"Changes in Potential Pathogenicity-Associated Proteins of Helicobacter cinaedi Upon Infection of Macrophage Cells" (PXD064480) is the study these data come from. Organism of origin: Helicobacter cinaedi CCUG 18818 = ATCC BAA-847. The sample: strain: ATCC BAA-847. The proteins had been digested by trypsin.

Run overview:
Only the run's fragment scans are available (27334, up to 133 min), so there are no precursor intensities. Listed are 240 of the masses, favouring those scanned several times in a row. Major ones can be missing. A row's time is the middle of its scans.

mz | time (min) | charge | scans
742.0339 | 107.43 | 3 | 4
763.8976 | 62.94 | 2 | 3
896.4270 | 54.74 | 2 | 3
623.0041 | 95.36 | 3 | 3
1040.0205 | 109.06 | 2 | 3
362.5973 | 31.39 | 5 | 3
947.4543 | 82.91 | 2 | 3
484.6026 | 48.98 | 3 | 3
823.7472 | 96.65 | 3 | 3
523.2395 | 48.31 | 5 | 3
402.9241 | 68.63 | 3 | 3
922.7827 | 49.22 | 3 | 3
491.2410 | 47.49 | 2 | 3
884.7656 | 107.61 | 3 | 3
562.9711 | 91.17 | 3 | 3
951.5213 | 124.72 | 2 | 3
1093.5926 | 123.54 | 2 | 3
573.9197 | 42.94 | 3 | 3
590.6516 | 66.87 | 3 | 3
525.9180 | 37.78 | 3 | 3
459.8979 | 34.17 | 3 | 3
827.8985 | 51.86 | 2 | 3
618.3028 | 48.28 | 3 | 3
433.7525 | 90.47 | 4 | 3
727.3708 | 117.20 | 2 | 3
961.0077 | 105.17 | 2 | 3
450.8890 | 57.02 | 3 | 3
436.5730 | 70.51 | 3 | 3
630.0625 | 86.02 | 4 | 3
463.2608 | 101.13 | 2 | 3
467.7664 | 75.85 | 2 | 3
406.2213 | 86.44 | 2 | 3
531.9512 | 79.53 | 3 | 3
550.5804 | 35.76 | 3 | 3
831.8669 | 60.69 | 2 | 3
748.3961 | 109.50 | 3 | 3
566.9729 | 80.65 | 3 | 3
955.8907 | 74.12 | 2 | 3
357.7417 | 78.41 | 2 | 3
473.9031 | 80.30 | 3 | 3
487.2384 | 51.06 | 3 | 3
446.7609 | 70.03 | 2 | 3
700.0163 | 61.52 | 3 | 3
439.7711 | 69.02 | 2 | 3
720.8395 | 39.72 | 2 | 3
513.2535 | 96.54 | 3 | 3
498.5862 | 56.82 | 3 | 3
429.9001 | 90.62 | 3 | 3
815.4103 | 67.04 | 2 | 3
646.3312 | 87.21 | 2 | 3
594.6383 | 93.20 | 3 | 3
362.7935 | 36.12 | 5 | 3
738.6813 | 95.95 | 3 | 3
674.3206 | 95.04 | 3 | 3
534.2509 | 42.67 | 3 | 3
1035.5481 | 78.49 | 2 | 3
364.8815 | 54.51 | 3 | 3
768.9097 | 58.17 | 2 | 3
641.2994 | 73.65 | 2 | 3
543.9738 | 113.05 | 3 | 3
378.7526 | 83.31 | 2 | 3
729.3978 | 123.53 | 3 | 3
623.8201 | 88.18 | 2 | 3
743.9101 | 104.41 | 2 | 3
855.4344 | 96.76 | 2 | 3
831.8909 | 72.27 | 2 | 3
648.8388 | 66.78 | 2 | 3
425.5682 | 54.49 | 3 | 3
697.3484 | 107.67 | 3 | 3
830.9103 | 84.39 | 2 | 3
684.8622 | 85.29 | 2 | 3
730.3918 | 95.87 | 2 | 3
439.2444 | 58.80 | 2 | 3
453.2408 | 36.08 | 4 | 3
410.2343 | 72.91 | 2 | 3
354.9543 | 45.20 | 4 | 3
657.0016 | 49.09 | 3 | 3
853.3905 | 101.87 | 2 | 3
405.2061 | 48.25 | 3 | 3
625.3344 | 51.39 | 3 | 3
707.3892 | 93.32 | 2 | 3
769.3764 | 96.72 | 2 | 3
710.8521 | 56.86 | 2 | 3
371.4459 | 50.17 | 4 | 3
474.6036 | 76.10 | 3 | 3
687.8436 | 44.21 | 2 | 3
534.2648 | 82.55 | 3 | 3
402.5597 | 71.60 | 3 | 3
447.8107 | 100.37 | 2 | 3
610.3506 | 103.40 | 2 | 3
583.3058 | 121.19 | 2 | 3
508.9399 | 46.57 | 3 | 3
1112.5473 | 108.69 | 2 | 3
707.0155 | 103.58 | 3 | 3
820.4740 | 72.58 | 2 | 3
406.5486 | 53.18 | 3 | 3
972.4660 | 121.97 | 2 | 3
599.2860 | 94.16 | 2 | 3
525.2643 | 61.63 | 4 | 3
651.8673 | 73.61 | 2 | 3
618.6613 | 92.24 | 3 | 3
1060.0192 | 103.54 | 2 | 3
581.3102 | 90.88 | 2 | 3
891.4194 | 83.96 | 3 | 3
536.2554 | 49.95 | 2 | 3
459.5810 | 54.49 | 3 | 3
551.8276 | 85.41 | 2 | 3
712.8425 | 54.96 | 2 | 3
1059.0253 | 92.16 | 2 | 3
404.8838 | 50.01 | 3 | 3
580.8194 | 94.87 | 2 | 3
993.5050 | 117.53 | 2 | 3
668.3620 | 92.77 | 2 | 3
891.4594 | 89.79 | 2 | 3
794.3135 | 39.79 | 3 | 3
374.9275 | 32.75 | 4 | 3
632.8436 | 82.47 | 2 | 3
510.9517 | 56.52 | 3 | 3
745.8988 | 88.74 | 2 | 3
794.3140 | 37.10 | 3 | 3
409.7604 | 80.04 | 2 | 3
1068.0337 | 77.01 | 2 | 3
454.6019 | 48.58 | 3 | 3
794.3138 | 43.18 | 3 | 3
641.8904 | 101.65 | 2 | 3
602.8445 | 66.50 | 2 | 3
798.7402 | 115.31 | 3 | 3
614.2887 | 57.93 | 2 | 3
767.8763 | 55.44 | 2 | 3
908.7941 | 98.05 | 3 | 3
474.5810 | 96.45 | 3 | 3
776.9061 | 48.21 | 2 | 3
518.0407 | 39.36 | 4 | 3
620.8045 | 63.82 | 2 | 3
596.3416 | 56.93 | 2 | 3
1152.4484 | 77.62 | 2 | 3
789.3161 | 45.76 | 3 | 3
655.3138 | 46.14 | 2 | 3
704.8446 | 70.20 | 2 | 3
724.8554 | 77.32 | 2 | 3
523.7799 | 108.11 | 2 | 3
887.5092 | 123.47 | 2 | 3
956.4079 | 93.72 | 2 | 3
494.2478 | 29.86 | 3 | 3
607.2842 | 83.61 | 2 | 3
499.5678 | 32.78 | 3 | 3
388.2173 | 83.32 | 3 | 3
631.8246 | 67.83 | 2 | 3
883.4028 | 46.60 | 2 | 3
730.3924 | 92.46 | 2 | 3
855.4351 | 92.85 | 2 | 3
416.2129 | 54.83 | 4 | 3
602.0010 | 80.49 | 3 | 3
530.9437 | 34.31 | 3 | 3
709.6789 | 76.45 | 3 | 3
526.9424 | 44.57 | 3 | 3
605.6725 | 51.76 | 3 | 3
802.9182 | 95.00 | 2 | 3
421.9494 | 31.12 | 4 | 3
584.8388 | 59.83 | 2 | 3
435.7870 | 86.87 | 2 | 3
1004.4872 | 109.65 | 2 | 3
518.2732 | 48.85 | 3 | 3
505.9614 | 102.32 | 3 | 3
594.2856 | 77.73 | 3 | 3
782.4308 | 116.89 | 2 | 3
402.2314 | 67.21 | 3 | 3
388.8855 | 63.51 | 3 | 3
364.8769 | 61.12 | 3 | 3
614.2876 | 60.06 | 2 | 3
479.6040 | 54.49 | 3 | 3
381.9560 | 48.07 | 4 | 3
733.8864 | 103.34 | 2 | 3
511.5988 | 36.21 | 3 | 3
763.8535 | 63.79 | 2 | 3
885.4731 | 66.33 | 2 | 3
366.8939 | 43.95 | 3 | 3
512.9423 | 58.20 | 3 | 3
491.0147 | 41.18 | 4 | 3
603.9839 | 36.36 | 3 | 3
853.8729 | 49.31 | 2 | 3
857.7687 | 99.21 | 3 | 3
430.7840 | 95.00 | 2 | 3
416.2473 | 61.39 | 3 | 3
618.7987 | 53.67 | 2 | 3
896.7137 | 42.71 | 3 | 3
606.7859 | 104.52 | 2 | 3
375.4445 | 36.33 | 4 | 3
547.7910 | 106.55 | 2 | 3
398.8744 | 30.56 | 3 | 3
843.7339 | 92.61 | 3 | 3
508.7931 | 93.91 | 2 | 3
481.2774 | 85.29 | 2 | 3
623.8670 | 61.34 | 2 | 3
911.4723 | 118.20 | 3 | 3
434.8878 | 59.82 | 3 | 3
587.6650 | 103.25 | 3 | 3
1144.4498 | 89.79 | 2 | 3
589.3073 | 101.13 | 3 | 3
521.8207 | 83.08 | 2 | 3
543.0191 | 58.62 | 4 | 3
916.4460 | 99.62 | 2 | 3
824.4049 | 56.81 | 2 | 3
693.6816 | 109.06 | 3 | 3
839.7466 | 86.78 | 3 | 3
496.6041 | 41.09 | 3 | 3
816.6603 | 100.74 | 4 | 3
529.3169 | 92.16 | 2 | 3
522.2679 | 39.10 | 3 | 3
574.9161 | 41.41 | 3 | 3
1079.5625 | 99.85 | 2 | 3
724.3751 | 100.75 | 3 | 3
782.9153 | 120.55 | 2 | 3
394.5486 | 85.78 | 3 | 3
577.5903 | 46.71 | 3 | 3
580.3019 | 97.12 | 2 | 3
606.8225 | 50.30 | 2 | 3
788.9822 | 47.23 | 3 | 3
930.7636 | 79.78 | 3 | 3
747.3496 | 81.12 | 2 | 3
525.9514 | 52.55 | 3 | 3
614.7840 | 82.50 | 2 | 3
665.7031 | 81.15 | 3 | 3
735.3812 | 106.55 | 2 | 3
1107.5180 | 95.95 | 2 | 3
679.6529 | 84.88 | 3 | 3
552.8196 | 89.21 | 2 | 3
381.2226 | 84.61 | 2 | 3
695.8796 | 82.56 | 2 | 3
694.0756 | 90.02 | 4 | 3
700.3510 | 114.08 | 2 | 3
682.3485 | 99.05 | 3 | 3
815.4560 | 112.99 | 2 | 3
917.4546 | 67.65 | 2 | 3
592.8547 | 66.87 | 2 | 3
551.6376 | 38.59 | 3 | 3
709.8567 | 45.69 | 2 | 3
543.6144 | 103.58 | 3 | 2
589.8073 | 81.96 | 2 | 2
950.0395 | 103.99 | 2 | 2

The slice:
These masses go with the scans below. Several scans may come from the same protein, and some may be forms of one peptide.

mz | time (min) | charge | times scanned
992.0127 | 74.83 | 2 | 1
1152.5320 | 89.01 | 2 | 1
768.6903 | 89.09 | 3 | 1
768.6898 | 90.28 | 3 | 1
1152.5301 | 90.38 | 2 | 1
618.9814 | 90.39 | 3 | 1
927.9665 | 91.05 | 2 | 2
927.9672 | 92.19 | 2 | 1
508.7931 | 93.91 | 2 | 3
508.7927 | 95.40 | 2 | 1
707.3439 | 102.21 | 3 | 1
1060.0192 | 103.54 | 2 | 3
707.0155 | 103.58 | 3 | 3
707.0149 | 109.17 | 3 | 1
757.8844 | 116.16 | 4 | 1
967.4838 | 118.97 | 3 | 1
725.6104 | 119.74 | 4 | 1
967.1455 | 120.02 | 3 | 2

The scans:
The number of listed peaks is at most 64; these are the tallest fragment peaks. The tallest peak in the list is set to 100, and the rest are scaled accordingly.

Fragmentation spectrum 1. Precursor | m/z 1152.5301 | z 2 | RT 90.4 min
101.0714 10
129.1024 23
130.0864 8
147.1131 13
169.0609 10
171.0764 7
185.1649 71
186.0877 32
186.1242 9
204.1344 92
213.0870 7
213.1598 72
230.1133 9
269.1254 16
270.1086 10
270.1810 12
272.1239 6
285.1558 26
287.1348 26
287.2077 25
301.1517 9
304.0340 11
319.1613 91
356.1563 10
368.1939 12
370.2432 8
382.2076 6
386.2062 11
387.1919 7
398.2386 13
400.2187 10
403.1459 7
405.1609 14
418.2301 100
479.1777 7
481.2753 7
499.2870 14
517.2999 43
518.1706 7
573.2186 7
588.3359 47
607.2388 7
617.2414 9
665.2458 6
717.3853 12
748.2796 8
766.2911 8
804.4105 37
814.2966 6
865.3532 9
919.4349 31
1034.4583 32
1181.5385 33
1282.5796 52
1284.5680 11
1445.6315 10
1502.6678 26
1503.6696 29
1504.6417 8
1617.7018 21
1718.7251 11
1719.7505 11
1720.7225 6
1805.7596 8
Ions assigned:
y4	418.2301
y2	204.1344
y3	319.1613
b2	213.1598
a2	185.1649
y12	1282.5796
y6	588.3359
y5	517.2999
y8	804.4105
y11	1181.5385
int. GQ	186.0877
y10	1034.4583
y9	919.4349
y14 isotope	1503.6696
int. GQT	287.1348
y14	1502.6678
int. VGQ	285.1558
y1-H2O	129.1024
y15	1617.7018
int. GQT-H2O	269.1254
int. TSTD	405.1609
b5	499.2870
y1	147.1131
b4	398.2386
y7	717.3853
b3	270.1810
int. VGQT	386.2062
y16	1718.7251
y13	1445.6315
y4-H2O	400.2187
immonium Q	101.0714
y3-H2O	301.1517
int. QT	230.1133
y2-H2O	186.1242
a4	370.2432
y17	1805.7596
y1-NH3	130.0864
int. TFDD	479.1777
b5-H2O	481.2753
int. DSEA	403.1459
int. VDG	272.1239
ID: IVGQTSTDGYTFDDSEAVVDGK
Posterior probability: 99%
Runners-up: n/a
Source protein: Flavodoxin (fldA, A0AAI8MQU1)

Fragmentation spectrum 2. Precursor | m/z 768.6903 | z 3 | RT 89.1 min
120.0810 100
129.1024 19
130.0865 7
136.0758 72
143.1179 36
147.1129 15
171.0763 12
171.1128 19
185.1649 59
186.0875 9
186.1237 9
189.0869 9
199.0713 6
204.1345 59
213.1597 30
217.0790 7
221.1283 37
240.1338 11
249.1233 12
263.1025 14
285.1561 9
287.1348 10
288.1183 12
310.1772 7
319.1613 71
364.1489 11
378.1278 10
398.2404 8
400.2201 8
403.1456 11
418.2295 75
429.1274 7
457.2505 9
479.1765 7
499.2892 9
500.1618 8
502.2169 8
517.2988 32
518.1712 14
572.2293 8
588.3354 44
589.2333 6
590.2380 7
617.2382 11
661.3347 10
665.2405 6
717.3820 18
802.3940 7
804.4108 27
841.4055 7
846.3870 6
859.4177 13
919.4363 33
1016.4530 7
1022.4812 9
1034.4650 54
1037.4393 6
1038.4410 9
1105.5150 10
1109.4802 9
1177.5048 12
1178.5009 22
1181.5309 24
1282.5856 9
The same neutral mass as scan 1, at another charge. Recurring here: scan 1's y5, y6, y7, y8, y9, y10, y11 and y12.
Ions assigned:
immonium F	120.0810
y4	418.2295
immonium Y	136.0758
y3	319.1613
a2	185.1649
y2	204.1345
y10	1034.4650
y6	588.3354
int. TF-CO	221.1283
int. AV-CO	143.1179
y9	919.4363
y5	517.2988
b2	213.1597
y8	804.4108
y11	1181.5309
int. AV	171.1128
y1-H2O	129.1024
y7	717.3820
y1	147.1129
int. FD	263.1025
b9	859.4177
int. TS-H2O	171.0763
int. SEA	288.1183
int. TF	249.1233
int. TFD	364.1489
int. DSEA	403.1456
int. GQT	287.1348
int. FDD	378.1278
b11-H2O	1105.5150
b5	499.2892
int. GQ	186.0875
int. TS	189.0869
b10	1022.4812
y12	1282.5856
int. VGQ	285.1561
y2-H2O	186.1237
b4	398.2404
y4-H2O	400.2201
y1-NH3	130.0865
b8	802.3940
y10-H2O	1016.4530
int. TFDD	479.1765
b9-H2O	841.4055
y20-H2O++	1037.4393
ID: IVGQTSTDGYTFDDSEAVVDGK
Posterior probability: 99%
Runners-up: n/a
Source protein: Flavodoxin (fldA, A0AAI8MQU1)

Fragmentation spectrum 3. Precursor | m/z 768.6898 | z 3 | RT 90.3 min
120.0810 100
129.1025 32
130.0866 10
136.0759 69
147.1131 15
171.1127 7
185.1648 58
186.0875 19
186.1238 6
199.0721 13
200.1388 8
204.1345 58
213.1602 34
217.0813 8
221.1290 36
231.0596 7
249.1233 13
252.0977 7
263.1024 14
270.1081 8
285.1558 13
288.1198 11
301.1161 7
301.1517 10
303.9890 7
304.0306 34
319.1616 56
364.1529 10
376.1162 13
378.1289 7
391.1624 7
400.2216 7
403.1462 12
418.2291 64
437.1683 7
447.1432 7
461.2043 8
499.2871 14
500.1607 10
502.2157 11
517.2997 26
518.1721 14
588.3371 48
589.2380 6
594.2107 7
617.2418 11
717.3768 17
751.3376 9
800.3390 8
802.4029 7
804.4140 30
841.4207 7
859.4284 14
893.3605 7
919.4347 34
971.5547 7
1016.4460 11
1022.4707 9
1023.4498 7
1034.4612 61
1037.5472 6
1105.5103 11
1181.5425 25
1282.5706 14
Same precursor as scan 2. The peaks in common include scan 2's y5, y6, y7, y8, y9, y10, y11 and y12.
Ions assigned:
immonium F	120.0810
immonium Y	136.0759
y4	418.2291
y10	1034.4612
y2	204.1345
a2	185.1648
y3	319.1616
y6	588.3371
int. TF-CO	221.1290
b2	213.1602
y9	919.4347
y1-H2O	129.1025
y8	804.4140
y5	517.2997
y11	1181.5425
int. GQ	186.0875
y7	717.3768
y1	147.1131
y12	1282.5706
int. FD	263.1024
b9	859.4284
b5	499.2871
int. VGQ	285.1558
int. TF	249.1233
int. TD-H2O	199.0721
int. DSEA	403.1462
int. SEA	288.1198
b11-H2O	1105.5103
y10-H2O	1016.4460
y3-H2O	301.1517
y1-NH3	130.0866
int. TFD	364.1529
b10	1022.4707
int. TD	217.0813
y15-H2O++	800.3390
int. SEA-H2O	270.1081
y4-H2O	400.2216
int. FDD	378.1289
int. DD	231.0596
int. AV	171.1127
int. TDGY	437.1683
b8	802.4029
y2-H2O	186.1238
ID: IVGQTSTDGYTFDDSEAVVDGK
Posterior probability: 99%
Runners-up: n/a
Source protein: Flavodoxin (fldA, A0AAI8MQU1)

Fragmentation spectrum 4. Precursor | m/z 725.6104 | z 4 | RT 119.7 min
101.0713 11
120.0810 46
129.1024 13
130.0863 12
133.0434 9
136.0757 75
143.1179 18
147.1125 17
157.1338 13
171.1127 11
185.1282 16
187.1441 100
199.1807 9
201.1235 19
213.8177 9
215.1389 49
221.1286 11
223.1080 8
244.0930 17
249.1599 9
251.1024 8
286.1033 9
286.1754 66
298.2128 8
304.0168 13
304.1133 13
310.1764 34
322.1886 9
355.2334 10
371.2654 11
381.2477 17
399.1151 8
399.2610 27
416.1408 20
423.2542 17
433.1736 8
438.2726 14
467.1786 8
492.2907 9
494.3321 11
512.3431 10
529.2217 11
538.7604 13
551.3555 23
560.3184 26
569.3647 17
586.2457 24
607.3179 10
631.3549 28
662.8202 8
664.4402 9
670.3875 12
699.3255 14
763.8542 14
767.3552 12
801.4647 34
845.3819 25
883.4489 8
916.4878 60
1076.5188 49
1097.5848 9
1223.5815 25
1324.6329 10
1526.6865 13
Ions assigned:
a2	187.1441
immonium Y	136.0757
b3	286.1754
y8	916.4878
b2	215.1389
y9	1076.5188
immonium F	120.0810
y7	801.4647
y2	310.1764
y5	631.3549
b4	399.2610
y4	560.3184
y14++	845.3819
y10	1223.5815
b6-H2O	551.3555
int. GDQD	416.1408
int. LG-CO	143.1179
y1	147.1125
b6	569.3647
int. DQ	244.0930
b4-H2O	381.2477
int. IA	185.1282
y13++	763.8542
y13	1526.6865
y9++	538.7604
int. IA-CO	157.1338
int. SDT	304.1133
y1-H2O	129.1024
y1-NH3	130.0863
b5-H2O	494.3321
immonium Q	101.0713
int. LG	171.1127
a4	371.2654
b5	512.3431
int. ALLG	355.2334
y11	1324.6329
immonium C(cam)	133.0434
b7-H2O	664.4402
int. SDT-H2O	286.1033
b11	1097.5848
int. IAH	322.1886
int. YS-CO	223.1080
int. YSDT	467.1786
int. YS	251.1024
y11++	662.8202
int. IAL	298.2128
ID: TIALLGLGDQDIYSDTFC(+57.02)N(+0.98)GIAHIYK
Posterior probability: 99%
Runners-up: n/a
Source protein: Flavodoxin (fldA, A0AAI8MQU1)

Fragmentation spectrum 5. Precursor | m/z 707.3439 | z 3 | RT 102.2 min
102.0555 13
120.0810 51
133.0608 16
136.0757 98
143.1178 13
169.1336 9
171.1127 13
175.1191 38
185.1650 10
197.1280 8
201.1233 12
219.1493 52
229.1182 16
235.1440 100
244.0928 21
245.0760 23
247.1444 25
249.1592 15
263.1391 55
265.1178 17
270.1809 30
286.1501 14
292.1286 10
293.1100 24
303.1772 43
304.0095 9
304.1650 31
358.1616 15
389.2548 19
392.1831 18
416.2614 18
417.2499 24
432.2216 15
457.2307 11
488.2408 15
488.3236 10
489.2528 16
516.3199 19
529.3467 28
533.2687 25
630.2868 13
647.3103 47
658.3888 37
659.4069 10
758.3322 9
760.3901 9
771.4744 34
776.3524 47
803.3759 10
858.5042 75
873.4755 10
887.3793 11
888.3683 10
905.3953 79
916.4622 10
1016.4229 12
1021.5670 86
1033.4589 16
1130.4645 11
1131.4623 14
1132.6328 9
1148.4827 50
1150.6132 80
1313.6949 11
Ions assigned:
y7	905.3953
a2	219.1493
immonium F	120.0810
y9	1148.4827
y6	776.3524
y5	647.3103
y2	303.1772
y1	175.1191
b3	304.1650
int. VGL	270.1809
b2	247.1444
y4	533.2687
b4	417.2499
b5	516.3199
a4	389.2548
y8	1033.4589
y3	432.2216
int. IDE	358.1616
y9-NH3	1131.4623
immonium E	102.0555
y5-NH3	630.2868
y8-NH3	1016.4229
y7-H2O	887.3793
int. VIDE	457.2307
y9-H2O	1130.4645
a5	488.3236
y7-NH3	888.3683
b8	873.4755
ID: FVGLVIDEVN(+0.98)QEENTEQR
Posterior probability: 99%
Runners-up: n/a
Source protein: Flavodoxin (fldA, A0AAI8MQU1)

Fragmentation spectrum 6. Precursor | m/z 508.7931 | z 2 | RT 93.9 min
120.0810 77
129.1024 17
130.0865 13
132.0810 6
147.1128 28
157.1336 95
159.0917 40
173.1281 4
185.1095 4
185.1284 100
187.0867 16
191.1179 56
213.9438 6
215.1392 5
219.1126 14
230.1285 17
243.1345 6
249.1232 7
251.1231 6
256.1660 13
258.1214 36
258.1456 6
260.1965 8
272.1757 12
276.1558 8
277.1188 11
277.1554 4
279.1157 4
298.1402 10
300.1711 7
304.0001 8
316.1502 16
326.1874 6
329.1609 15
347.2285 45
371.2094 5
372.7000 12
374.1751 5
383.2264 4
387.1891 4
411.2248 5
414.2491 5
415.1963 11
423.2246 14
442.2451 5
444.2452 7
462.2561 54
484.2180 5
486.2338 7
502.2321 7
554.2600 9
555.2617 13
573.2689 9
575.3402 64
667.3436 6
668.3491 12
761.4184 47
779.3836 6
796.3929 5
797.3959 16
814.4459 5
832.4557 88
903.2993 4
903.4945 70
Ions assigned:
b2	185.1284
a2	157.1336
y7	832.4557
y8	903.4945
y5	575.3402
y4	462.2561
y6	761.4184
y3	347.2285
immonium W	159.0917
int. AW	258.1214
y1	147.1128
y1-H2O	129.1024
int. AW-CO	230.1285
int. IDS	316.1502
int. AAW	329.1609
b3	256.1660
y1-NH3	130.0865
y6-NH3++	372.7000
int. WI-CO	272.1757
int. WID	415.1963
int. IDS-H2O	298.1402
y2	260.1965
y4-H2O	444.2452
int. WIDS	502.2321
int. WI	300.1711
int. AWID	486.2338
b4	442.2451
int. AWI	371.2094
a4	414.2491
y7-H2O	814.4459
ID: IAAWIDSLK
Posterior probability: 99%
Runners-up: n/a
Source protein: Flavodoxin (fldA, A0AAI8MQU1)

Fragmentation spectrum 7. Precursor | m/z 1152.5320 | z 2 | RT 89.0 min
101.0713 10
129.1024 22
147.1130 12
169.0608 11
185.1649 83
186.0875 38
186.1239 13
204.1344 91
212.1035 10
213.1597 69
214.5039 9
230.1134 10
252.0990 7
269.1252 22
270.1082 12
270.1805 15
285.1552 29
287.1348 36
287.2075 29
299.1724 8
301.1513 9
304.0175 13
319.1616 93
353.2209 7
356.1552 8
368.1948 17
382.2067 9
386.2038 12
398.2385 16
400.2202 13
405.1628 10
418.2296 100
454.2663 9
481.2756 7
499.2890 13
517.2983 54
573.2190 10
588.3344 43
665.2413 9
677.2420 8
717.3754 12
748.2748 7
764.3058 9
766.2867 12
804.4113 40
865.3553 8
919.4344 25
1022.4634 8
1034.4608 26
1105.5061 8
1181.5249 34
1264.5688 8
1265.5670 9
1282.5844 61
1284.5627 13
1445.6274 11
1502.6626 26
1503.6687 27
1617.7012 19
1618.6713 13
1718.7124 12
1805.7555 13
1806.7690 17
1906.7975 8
The same neutral mass as scan 2, at another charge and at about the same time. Shared peaks include that scan's y5, y6, y7, y8, y9, y10, y11 and y12.
Ions assigned:
y4	418.2296
y3	319.1616
y2	204.1344
a2	185.1649
b2	213.1597
y12	1282.5844
y5	517.2983
y6	588.3344
y8	804.4113
int. GQ	186.0875
int. GQT	287.1348
y11	1181.5249
int. VGQ	285.1552
y14 isotope	1503.6687
y10	1034.4608
y14	1502.6626
y9	919.4344
int. GQT-H2O	269.1252
y1-H2O	129.1024
y15	1617.7012
y17 isotope	1806.7690
b4	398.2385
b3	270.1805
y17	1805.7555
y2-H2O	186.1239
b5	499.2890
y4-H2O	400.2202
y7	717.3754
y16	1718.7124
y1	147.1130
int. VGQT	386.2038
y13	1445.6274
int. QT-H2O	212.1035
immonium Q	101.0713
int. TSTD	405.1628
int. QT	230.1134
y3-H2O	301.1513
y12-NH3	1265.5670
b11-H2O	1105.5061
b10	1022.4634
y12-H2O	1264.5688
y18	1906.7975
b5-H2O	481.2756
ID: IVGQTSTDGYTFDDSEAVVDGK
Posterior probability: 99%
Runners-up: n/a
Source protein: Flavodoxin (fldA, A0AAI8MQU1)

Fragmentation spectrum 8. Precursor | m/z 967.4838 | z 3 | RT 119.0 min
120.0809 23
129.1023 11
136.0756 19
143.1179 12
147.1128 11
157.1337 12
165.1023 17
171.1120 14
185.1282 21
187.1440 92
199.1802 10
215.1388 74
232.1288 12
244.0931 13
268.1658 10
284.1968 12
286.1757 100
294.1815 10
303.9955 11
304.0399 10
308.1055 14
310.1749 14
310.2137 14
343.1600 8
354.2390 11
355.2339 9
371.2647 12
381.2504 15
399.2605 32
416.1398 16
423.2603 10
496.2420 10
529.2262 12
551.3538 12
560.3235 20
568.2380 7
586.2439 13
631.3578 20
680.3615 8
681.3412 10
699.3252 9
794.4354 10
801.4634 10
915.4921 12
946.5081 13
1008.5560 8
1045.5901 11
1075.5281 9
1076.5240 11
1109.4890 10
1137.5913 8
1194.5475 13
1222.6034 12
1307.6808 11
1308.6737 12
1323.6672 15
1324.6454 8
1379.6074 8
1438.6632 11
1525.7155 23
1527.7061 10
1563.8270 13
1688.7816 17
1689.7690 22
Ions assigned:
b3	286.1757
a2	187.1440
b2	215.1388
b4	399.2605
immonium F	120.0809
y13	1525.7155
int. IA	185.1282
y4	560.3235
y5	631.3578
immonium Y	136.0756
y14	1688.7816
y11	1323.6672
b4-H2O	381.2504
y2	310.1749
int. FC(+57.02)	308.1055
int. LG	171.1120
y21++	1194.5475
y8	915.4921
int. IA-CO	157.1337
int. LG-CO	143.1179
y10	1222.6034
int. LLG	284.1968
b6-H2O	551.3538
a4	371.2647
y1	147.1128
y12	1438.6632
y9 isotope	1076.5240
y1-H2O	129.1023
y3	423.2603
y7	801.4634
b3-H2O	268.1658
y19++	1109.4890
int. ALLG	355.2339
y9	1075.5281
int. GLGD	343.1600
ID: TIALLGLGDQ(+0.98)DIYSDTFC(+57.02)NGIAHIYK with an M+1 precursor
Posterior probability: 75%
Runners-up: TIALLGLGDQDIYSDTFC(+57.02)NGIAHIYK with an M+2 precursor (15%)
Source protein: Flavodoxin (fldA, A0AAI8MQU1)

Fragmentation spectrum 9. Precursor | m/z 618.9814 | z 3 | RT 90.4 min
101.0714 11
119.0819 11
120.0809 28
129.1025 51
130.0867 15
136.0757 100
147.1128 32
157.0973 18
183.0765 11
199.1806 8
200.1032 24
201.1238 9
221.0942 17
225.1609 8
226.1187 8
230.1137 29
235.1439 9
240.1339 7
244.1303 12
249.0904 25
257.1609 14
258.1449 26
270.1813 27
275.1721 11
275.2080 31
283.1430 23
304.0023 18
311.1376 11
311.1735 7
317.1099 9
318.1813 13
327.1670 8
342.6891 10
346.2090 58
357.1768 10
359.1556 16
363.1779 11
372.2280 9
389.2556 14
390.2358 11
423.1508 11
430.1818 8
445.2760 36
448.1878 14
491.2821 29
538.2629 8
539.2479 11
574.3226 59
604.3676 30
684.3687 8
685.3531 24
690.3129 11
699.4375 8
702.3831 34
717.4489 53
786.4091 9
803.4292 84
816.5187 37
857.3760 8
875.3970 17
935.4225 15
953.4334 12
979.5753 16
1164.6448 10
Ions assigned:
immonium Y	136.0757
y7	803.4292
y5	574.3226
y3	346.2090
a2	129.1025
y4	445.2760
y6	702.3831
y1	147.1128
int. TQ	230.1137
immonium F	120.0809
b3	270.1813
y2-NH3	258.1449
int. AQ	200.1032
y6-NH3	685.3531
int. FY-CO	283.1430
b2	157.0973
int. YG	221.0942
int. TQE	359.1556
y1-NH3	130.0867
b10-H2O	935.4225
y2-H2O	257.1609
int. GLF	318.1813
b10	953.4334
int. YGSD	423.1508
int. FY	311.1376
immonium Q	101.0714
y2	275.1721
int. QEV	357.1768
y6-H2O++	342.6891
y7-NH3	786.4091
int. VT	201.1238
int. GSDG	317.1099
y6-H2O	684.3687
ID: VGLFYGSDGGVTQEVAQK
Posterior probability: 99%
Runners-up: n/a
Source protein: Flavodoxin (fldA, A0AAI8MQU1)
Probably mixed in: M(+15.99)TAQLENAYVLLTDKK, 3+, precursor 618.66. Ions: b2 249.0904, y2 275.2080, y3 390.2358, b4 448.1878, y4 491.2821, y5 604.3676, b6 690.3129, y6 717.4489, y7 816.5187, b8 875.3970

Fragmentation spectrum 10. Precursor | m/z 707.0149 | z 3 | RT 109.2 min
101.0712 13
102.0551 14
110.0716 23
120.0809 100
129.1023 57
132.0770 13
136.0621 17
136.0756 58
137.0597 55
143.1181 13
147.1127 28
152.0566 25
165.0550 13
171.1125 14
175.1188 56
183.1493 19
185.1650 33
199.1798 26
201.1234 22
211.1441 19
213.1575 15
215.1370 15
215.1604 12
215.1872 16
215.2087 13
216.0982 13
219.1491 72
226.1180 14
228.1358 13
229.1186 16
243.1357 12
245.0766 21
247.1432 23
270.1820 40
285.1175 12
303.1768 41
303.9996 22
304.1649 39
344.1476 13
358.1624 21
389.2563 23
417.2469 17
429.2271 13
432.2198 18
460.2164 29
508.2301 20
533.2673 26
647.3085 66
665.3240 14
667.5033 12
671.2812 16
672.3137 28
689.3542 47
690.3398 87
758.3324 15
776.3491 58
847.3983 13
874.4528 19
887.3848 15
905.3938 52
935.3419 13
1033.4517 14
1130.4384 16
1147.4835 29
Compared with scan 5, the neutral mass is about 0.99 Da lighter. Shared peaks include scan 5's y1, y2, y3, y4, y5, y6, y7 and y8.
Ions assigned:
immonium F	120.0809
a2	219.1491
y5	647.3085
y6	776.3491
y1	175.1188
y7	905.3938
y2	303.1768
int. VGL	270.1820
b3	304.1649
y4	533.2673
a4	389.2563
b2	247.1432
int. IDE	358.1624
y3	432.2198
b4	417.2469
y7-H2O	887.3848
y8	1033.4517
immonium E	102.0551
immonium Q	101.0712
ID: FVGLVIDEVNQEENTEQR
Posterior probability: 99%
Runners-up: n/a
Source protein: Flavodoxin (fldA, A0AAI8MQU1)

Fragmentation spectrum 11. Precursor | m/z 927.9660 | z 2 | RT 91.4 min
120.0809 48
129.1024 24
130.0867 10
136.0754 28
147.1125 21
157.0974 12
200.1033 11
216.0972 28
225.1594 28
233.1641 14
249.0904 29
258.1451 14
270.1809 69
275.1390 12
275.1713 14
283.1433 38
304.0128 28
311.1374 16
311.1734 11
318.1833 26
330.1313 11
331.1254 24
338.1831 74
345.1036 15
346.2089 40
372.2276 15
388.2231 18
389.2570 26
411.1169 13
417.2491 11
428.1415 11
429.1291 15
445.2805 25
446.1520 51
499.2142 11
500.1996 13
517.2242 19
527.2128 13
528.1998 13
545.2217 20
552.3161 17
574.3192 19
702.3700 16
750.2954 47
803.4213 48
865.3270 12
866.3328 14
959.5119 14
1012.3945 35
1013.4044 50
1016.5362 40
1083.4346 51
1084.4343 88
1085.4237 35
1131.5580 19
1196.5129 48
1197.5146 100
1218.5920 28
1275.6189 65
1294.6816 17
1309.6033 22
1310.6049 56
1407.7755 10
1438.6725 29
Same neutral mass as scan 9, in a different charge state. The peaks in common include scan 9's b3, y1, y2, y3, y4, y5, y6 and y7.
Ions assigned:
b3	270.1809
y13	1275.6189
immonium F	120.0809
y7	803.4213
y10	1016.5362
y3	346.2089
y14	1438.6725
immonium Y	136.0754
y12	1218.5920
a4	389.2570
int. GLF	318.1833
y4	445.2805
a2	129.1024
y1	147.1125
y5	574.3192
y11	1131.5580
y6	702.3700
y2-NH3	258.1451
y9	959.5119
y2	275.1713
b2	157.0974
b4	417.2491
y1-NH3	130.0867
ID: VGLFYGSDGGVTQEVAQK
Posterior probability: 99%
Runners-up: n/a
Source protein: Flavodoxin (fldA, A0AAI8MQU1)
Probably mixed in: TNDDVILAFDC(+57.02)HDYR, 2+, precursor 927.41. Ions: b2 216.0972, b3 331.1254, y2 338.1831, b4 446.1520, b5 545.2217, y5 750.2954, y6 865.3270, y7 1012.3945, y8 1083.4346, y9 1196.5129, y10 1309.6033

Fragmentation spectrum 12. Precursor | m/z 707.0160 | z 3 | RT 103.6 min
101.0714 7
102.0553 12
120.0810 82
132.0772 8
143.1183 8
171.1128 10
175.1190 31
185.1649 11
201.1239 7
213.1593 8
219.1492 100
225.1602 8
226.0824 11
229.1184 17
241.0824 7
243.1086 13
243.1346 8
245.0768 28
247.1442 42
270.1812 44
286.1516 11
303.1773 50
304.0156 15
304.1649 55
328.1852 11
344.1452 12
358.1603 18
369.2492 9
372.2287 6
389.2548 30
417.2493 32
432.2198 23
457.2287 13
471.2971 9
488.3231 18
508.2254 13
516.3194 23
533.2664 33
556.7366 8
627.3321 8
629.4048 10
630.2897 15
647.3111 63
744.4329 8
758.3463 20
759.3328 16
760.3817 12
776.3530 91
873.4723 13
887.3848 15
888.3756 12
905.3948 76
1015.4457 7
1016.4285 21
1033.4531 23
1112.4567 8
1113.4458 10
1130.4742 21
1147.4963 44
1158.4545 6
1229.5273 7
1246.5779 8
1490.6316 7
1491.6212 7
The same precursor as scan 10, but 6 min earlier. Shared peaks include scan 10's y1, y2, y3, y4, y5, y6, y7 and y8.
Ions assigned:
a2	219.1492
y6	776.3530
immonium F	120.0810
y7	905.3948
y5	647.3111
b3	304.1649
y2	303.1773
int. VGL	270.1812
y9	1147.4963
b2	247.1442
y4	533.2664
b4	417.2493
y1	175.1190
a4	389.2548
int. DE	245.0768
y3	432.2198
y8	1033.4531
b5	516.3194
y8-NH3	1016.4285
y9-NH3	1130.4742
y6-H2O	758.3463
int. IDE	358.1603
a5	488.3231
int. ID	229.1184
y6-NH3	759.3328
y5-NH3	630.2897
y7-H2O	887.3848
int. NQ	243.1086
b8	873.4723
int. VIDE	457.2287
y8-H2O++	508.2254
y7-NH3	888.3756
immonium E	102.0553
int. DEV	344.1452
b3-H2O	286.1516
int. VID	328.1852
int. LV-CO	185.1649
int. GL	171.1128
b6	629.4048
int. VGLV	369.2492
int. LV	213.1593
b7	744.4329
int. GL-CO	143.1183
y12	1490.6316
y8-H2O	1015.4457
int. ID-CO	201.1239
y10-NH3	1229.5273
immonium Q	101.0714
ID: FVGLVIDEVNQEENTEQR
Posterior probability: 99%
Runners-up: n/a
Source protein: Flavodoxin (fldA, A0AAI8MQU1)

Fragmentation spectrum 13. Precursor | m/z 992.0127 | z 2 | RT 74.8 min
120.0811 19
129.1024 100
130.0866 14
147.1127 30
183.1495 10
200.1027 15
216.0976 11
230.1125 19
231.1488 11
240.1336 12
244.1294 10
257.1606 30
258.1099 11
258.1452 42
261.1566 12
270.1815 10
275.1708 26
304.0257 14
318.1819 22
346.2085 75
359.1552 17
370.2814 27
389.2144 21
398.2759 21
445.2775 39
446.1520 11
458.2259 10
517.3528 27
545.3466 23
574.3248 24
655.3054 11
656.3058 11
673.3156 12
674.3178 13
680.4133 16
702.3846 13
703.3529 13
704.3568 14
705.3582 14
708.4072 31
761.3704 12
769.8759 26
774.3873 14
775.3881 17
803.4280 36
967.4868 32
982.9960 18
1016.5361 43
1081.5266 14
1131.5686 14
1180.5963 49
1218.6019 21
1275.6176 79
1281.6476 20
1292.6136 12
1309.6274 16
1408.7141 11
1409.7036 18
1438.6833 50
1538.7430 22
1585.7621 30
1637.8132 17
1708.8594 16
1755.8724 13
Against scan 9, this peptide measures about 128.09 Da heavier. Recurring here: that scan's y1, y2, y3, y4, y5, y6 and y7. Shifted by that mass: that scan's b3 to 398.2759 (b4 here), b10 to 1081.5266 (b11 here).
Ions assigned:
y1-H2O	129.1024
y13	1275.6176
y3	346.2085
y14	1438.6833
b12	1180.5963
y10	1016.5361
y2-NH3	258.1452
y4	445.2775
y7	803.4280
b9	967.4868
b6	708.4072
y1	147.1127
y2-H2O	257.1606
y15	1585.7621
a5	517.3528
a4	370.2814
b15++	769.8759
y2	275.1708
y5	574.3248
b5	545.3466
b15	1538.7430
int. GLF	318.1819
y12	1218.6019
b4	398.2759
b13	1281.6476
immonium F	120.0811
int. TQ	230.1125
p-H2O++	982.9960
b14	1409.7036
b16	1637.8132
int. TQE	359.1552
b17	1708.8594
a6	680.4133
int. AQ	200.1027
b14++	705.3582
b11	1081.5266
y11	1131.5686
y1-NH3	130.0866
y17	1755.8724
y6	702.3846
b15-NH3++	761.3704
int. QE	258.1099
int. VTQE	458.2259
int. VGL	270.1815
ID: KVGLFYGSDGGVTQEVAQK
Posterior probability: 99%
Runners-up: n/a
Source protein: Flavodoxin (fldA, A0AAI8MQU1)
Probably mixed in: TNDDKVQEYIAWQGANK, 2+, precursor 990.48. Ions: b2 216.0976, y2 261.1566, y4 389.2144, b4 446.1520, b6 673.3156, y6 703.3529, y7 774.3873

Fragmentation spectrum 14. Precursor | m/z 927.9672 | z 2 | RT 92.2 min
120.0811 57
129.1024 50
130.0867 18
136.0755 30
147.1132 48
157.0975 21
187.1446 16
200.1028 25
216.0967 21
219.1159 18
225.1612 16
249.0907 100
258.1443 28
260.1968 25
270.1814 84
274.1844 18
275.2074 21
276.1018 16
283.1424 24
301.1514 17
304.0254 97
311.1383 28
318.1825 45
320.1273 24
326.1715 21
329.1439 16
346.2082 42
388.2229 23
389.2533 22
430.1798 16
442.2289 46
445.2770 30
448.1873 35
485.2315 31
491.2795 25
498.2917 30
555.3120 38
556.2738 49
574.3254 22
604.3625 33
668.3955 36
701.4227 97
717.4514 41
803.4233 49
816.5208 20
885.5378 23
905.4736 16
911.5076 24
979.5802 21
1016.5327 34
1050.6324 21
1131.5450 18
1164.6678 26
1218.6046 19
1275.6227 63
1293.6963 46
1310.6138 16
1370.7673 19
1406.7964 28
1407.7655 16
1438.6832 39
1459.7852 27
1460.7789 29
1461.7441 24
The same precursor as scan 11. Recurring here: scan 11's y3, y4, y5, y7, y10, y12, y13 and y14.
Ions assigned:
b3	270.1814
y13	1275.6227
immonium F	120.0811
a2	129.1024
y7	803.4233
y1	147.1132
int. GLF	318.1825
y3	346.2082
y14	1438.6832
y10	1016.5327
immonium Y	136.0755
y4	445.2770
y2-NH3	258.1443
y5	574.3254
b2	157.0975
y12	1218.6046
y1-NH3	130.0867
int. DGGV	329.1439
ID: VGLFYGSDGGVTQEVAQK
Posterior probability: 99%
Runners-up: n/a
Source protein: Flavodoxin (fldA, A0AAI8MQU1)
Probably mixed in: M(+15.99)TAQLENAYVLLTDKK, 2+, precursor 927.49. Ions: b2 249.0907, y2 275.2074, b3 320.1273, b4 448.1873, y4 491.2795, y6 717.4514, y7 816.5208, y8 979.5802, y10 1164.6678, y12 1406.7964

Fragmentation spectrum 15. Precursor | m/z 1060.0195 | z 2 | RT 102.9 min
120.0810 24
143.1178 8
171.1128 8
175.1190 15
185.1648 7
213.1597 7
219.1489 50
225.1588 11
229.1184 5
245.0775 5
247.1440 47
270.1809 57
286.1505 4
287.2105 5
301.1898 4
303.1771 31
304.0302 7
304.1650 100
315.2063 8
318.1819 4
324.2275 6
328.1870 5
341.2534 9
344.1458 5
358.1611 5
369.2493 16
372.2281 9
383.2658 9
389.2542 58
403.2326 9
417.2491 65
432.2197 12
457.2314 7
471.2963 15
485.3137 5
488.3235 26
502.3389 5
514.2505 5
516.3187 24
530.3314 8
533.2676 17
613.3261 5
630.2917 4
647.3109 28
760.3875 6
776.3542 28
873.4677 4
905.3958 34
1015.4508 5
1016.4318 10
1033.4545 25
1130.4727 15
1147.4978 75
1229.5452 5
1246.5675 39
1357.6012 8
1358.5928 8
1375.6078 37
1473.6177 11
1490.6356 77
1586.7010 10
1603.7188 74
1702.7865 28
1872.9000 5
The same neutral mass as scan 10, in a different charge state, but 6 min earlier. The peaks in common include scan 10's y1, y2, y3, y4, y5, y6, y7 and y8.
Ions assigned:
b3	304.1650
y12	1490.6356
y9	1147.4978
y13	1603.7188
b4	417.2491
a4	389.2542
int. VGL	270.1809
a2	219.1489
b2	247.1440
y10	1246.5675
y11	1375.6078
y7	905.3958
y2	303.1771
y5	647.3109
y14	1702.7865
y6	776.3542
a5	488.3235
y8	1033.4545
b5	516.3187
immonium F	120.0810
y4	533.2676
int. VGLV	369.2493
y9-NH3	1130.4727
y1	175.1190
y3	432.2197
y12-NH3	1473.6177
y8-NH3	1016.4318
y13-NH3	1586.7010
int. GLVI	383.2658
int. GL	171.1128
y11-NH3	1358.5928
int. GL-CO	143.1178
y11-H2O	1357.6012
int. LV-CO	185.1648
int. LV	213.1597
int. VIDE	457.2314
int. DEV	344.1458
int. IDE	358.1611
y16	1872.9000
y8-H2O	1015.4508
int. VID	328.1870
int. DE	245.0775
int. ID	229.1184
y10-NH3	1229.5452
b8	873.4677
ID: FVGLVIDEVNQEENTEQR
Posterior probability: 99%
Runners-up: n/a
Source protein: Flavodoxin (fldA, A0AAI8MQU1)

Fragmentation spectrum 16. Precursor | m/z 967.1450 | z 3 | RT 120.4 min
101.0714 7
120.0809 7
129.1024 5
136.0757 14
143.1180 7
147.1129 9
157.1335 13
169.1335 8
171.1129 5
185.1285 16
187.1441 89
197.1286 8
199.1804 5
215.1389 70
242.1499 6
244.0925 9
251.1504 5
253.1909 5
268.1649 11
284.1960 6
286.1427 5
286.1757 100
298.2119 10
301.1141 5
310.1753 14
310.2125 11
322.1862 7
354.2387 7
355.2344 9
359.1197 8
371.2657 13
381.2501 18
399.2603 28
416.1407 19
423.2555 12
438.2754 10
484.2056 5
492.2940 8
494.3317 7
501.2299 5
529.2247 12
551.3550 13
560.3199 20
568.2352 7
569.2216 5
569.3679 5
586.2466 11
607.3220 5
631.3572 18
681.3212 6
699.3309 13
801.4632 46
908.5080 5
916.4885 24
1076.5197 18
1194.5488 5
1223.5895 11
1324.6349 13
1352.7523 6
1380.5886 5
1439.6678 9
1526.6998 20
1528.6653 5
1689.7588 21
Same neutral mass as scan 4, at another charge. Recurring here: that scan's y4, y5, y7, y8, y9, y10, y11 and y13.
Ions assigned:
b3	286.1757
a2	187.1441
b2	215.1389
y7	801.4632
b4	399.2603
y8	916.4885
y14	1689.7588
y4	560.3199
y13	1526.6998
int. GDQD	416.1407
y9	1076.5197
b4-H2O	381.2501
y5	631.3572
int. IA	185.1285
y2	310.1753
immonium Y	136.0757
b6-H2O	551.3550
y11	1324.6349
int. IA-CO	157.1335
a4	371.2657
y10	1223.5895
b3-H2O	268.1649
int. IAL	298.2119
int. ALLG	355.2344
y1	147.1129
int. DQ	244.0925
y12	1439.6678
b2-H2O	197.1286
int. DQD	359.1197
immonium F	120.0809
int. IAH	322.1862
immonium Q	101.0714
b5-H2O	494.3317
int. LG-CO	143.1180
int. LLG	284.1960
int. GIA	242.1499
y21++	1194.5488
y1-H2O	129.1024
int. LG	171.1129
int. GDQ	301.1141
int. HI	251.1504
b6	569.3679
ID: TIALLGLGDQDIYSDTFC(+57.02)N(+0.98)GIAHIYK
Posterior probability: 99%
Runners-up: n/a
Source protein: Flavodoxin (fldA, A0AAI8MQU1)

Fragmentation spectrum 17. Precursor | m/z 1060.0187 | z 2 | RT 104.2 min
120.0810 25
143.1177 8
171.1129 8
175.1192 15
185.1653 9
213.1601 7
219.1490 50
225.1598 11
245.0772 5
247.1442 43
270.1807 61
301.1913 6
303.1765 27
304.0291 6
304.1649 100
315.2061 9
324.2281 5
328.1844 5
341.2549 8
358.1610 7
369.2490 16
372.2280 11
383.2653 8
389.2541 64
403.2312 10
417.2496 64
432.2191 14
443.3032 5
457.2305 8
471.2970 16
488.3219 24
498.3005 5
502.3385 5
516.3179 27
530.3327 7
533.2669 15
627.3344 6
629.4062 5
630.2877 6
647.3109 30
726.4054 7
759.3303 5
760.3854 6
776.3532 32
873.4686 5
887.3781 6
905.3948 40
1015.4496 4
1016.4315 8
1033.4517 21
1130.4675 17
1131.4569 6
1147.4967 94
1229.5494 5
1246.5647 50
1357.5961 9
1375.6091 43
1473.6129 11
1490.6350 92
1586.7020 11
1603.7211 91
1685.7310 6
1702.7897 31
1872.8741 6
The same neutral mass as scan 10, in a different charge state, but 5 min earlier. The peaks in common include that scan's y1, y2, y3, y4, y5, y6, y7 and y8.
Ions assigned:
b3	304.1649
y9	1147.4967
y12	1490.6350
y13	1603.7211
a4	389.2541
b4	417.2496
int. VGL	270.1807
y10	1246.5647
a2	219.1490
y11	1375.6091
b2	247.1442
y7	905.3948
y6	776.3532
y14	1702.7897
y5	647.3109
y2	303.1765
b5	516.3179
immonium F	120.0810
a5	488.3219
y8	1033.4517
y9-NH3	1130.4675
int. VGLV	369.2490
y4	533.2669
y1	175.1192
y3	432.2191
y12-NH3	1473.6129
y13-NH3	1586.7020
y11-H2O	1357.5961
int. LV-CO	185.1653
int. GL	171.1129
y8-NH3	1016.4315
int. GL-CO	143.1177
int. GLVI	383.2653
int. VIDE	457.2305
int. LV	213.1601
int. IDE	358.1610
y7-H2O	887.3781
y5-NH3	630.2877
y10-NH3	1229.5494
b6	629.4062
y6-NH3	759.3303
b8	873.4686
int. VID	328.1844
int. DE	245.0772
y8-H2O	1015.4496
ID: FVGLVIDEVNQEENTEQR
Posterior probability: 99%
Runners-up: n/a
Source protein: Flavodoxin (fldA, A0AAI8MQU1)

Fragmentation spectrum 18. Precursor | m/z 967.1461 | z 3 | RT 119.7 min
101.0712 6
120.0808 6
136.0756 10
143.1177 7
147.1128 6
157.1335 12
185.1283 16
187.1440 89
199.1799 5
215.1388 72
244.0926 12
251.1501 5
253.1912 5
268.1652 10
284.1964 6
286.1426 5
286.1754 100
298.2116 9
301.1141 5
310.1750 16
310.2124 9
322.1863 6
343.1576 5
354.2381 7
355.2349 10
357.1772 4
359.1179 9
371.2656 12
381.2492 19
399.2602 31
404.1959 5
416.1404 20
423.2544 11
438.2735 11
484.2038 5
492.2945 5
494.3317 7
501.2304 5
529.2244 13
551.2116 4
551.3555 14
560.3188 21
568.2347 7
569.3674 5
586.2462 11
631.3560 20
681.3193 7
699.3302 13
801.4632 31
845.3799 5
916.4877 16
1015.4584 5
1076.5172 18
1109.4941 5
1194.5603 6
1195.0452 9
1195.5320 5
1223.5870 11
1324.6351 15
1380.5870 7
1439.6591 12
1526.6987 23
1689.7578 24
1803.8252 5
The same precursor as scan 16. Recurring here: that scan's y7, y8, y9, y10, y11, y12, y13 and y14.
Ions assigned:
b3	286.1754
a2	187.1440
b2	215.1388
b4	399.2602
y7	801.4632
y14	1689.7578
y13	1526.6987
y4	560.3188
int. GDQD	416.1404
y5	631.3560
b4-H2O	381.2492
y9	1076.5172
int. IA	185.1283
y2	310.1750
y8	916.4877
y11	1324.6351
b6-H2O	551.3555
a4	371.2656
int. DQ	244.0926
int. IA-CO	157.1335
y12	1439.6591
y10	1223.5870
y3	423.2544
int. ALLG	355.2349
immonium Y	136.0756
b3-H2O	268.1652
int. IAL	298.2116
int. DQD	359.1179
b5-H2O	494.3317
int. LLG	284.1964
int. IAH	322.1863
y1	147.1128
immonium F	120.0808
immonium Q	101.0712
int. HI	251.1501
int. GDQ	301.1141
y14++	845.3799
b6	569.3674
y19++	1109.4941
int. QDI	357.1772
ID: TIALLGLGDQDIYSDTFC(+57.02)N(+0.98)GIAHIYK
Posterior probability: 99%
Runners-up: n/a
Source protein: Flavodoxin (fldA, A0AAI8MQU1)

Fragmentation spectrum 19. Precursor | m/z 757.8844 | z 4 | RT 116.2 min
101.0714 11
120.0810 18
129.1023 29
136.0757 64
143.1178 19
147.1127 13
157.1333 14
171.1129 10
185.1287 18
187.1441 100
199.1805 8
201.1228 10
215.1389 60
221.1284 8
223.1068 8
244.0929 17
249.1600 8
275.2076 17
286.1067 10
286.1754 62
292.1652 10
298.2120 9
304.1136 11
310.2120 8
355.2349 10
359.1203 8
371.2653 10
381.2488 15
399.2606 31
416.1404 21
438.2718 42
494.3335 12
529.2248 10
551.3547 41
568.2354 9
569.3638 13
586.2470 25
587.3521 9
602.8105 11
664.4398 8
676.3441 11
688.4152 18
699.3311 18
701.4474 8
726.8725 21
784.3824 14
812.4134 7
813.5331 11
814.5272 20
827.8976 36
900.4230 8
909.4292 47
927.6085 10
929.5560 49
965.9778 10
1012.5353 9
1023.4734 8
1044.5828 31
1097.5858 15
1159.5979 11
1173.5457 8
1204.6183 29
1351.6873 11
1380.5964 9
Ions assigned:
a2	187.1441
immonium Y	136.0757
b3	286.1754
b2	215.1389
y8	929.5560
y15++	909.4292
y3	438.2718
y4	551.3547
y14++	827.8976
y9	1044.5828
b4	399.2606
y1-H2O	129.1023
y10	1204.6183
y12++	726.8725
int. GDQD	416.1404
int. LG-CO	143.1178
y5	688.4152
int. IA	185.1287
immonium F	120.0810
int. DQ	244.0929
y2	275.2076
b4-H2O	381.2488
b11	1097.5858
int. IA-CO	157.1333
y13++	784.3824
y1	147.1127
b6	569.3638
b5-H2O	494.3335
y11++	676.3441
y11	1351.6873
int. SDT	304.1136
immonium Q	101.0714
y10++	602.8105
int. YK	292.1652
int. ALLG	355.2349
int. LG	171.1129
a4	371.2653
y16++	965.9778
int. IAL	298.2120
b7-H2O	664.4398
y20++	1173.5457
int. DQD	359.1203
y15-H2O++	900.4230
ID: TIALLGLGDQDIYSDTFC(+57.02)N(+0.98)GIAHIYKK with an M+1 precursor
Posterior probability: 90%
Runners-up: n/a
Source protein: Flavodoxin (fldA, A0AAI8MQU1)

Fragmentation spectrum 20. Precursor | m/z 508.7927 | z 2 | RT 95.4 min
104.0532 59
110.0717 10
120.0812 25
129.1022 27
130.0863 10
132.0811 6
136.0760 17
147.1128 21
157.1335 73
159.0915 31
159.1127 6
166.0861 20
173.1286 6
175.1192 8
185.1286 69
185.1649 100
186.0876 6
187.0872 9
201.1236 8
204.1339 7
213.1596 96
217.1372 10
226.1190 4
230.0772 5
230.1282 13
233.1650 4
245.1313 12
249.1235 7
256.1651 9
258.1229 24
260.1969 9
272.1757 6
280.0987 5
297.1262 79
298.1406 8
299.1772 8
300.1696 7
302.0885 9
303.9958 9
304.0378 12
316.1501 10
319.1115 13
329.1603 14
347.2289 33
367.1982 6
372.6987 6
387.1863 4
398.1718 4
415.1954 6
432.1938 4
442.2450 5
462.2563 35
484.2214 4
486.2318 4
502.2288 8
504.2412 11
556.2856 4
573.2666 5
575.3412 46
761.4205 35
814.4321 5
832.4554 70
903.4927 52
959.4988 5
Same precursor as scan 6. The peaks in common include scan 6's y1, y2, y3, y4, y5, y6, y7 and y8.
Ions assigned:
a2	157.1335
y7	832.4554
b2	185.1286
y8	903.4927
y5	575.3412
y4	462.2563
y6	761.4205
y3	347.2289
immonium W	159.0915
y1-H2O	129.1022
int. AW	258.1229
y1	147.1128
int. AAW	329.1603
int. AW-CO	230.1282
y1-NH3	130.0863
int. IDS	316.1501
y2	260.1969
b3	256.1651
int. SL	201.1236
int. WIDS	502.2288
int. IDS-H2O	298.1406
int. WI	300.1696
int. WID	415.1954
y6-NH3++	372.6987
int. SL-CO	173.1286
int. WI-CO	272.1757
b4	442.2450
int. AWID	486.2318
ID: IAAWIDSLK
Posterior probability: 99%
Runners-up: n/a
Source protein: Flavodoxin (fldA, A0AAI8MQU1)

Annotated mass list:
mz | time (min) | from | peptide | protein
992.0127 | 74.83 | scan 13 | KVGLFYGSDGGVTQEVAQK | fldA
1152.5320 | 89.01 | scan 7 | IVGQTSTDGYTFDDSEAVVDGK | fldA
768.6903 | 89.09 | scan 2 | IVGQTSTDGYTFDDSEAVVDGK | fldA
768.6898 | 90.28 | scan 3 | IVGQTSTDGYTFDDSEAVVDGK | fldA
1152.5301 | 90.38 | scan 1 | IVGQTSTDGYTFDDSEAVVDGK | fldA
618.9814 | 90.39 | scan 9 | VGLFYGSDGGVTQEVAQK | fldA
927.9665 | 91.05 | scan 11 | VGLFYGSDGGVTQEVAQK | fldA
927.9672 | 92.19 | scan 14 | VGLFYGSDGGVTQEVAQK | fldA
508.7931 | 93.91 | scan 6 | IAAWIDSLK | fldA
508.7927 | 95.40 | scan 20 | IAAWIDSLK | fldA
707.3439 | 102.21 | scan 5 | FVGLVIDEVN(+0.98)QEENTEQR | fldA
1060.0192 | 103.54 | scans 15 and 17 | FVGLVIDEVNQEENTEQR | fldA
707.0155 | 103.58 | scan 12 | FVGLVIDEVNQEENTEQR | fldA
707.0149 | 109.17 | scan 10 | FVGLVIDEVNQEENTEQR | fldA
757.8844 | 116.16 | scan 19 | TIALLGLGDQDIYSDTFC(+57.02)N(+0.98)GIAHIYKK with an M+1 precursor | fldA
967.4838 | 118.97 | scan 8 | TIALLGLGDQ(+0.98)DIYSDTFC(+57.02)NGIAHIYK with an M+1 precursor (uncertain) | fldA
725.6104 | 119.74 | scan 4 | TIALLGLGDQDIYSDTFC(+57.02)N(+0.98)GIAHIYK | fldA
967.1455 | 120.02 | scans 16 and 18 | TIALLGLGDQDIYSDTFC(+57.02)N(+0.98)GIAHIYK | fldA

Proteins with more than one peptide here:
- Scans 1, 2, 3, 4, 5, 6, 7, 8, 9, 10, 11, 12, 13, 14, 15, 16, 17, 18, 19 and 20: 7 peptides of Flavodoxin (fldA, A0AAI8MQU1). These scans cover residues 3-21, 80-106 and 113-161 of its 165 residues.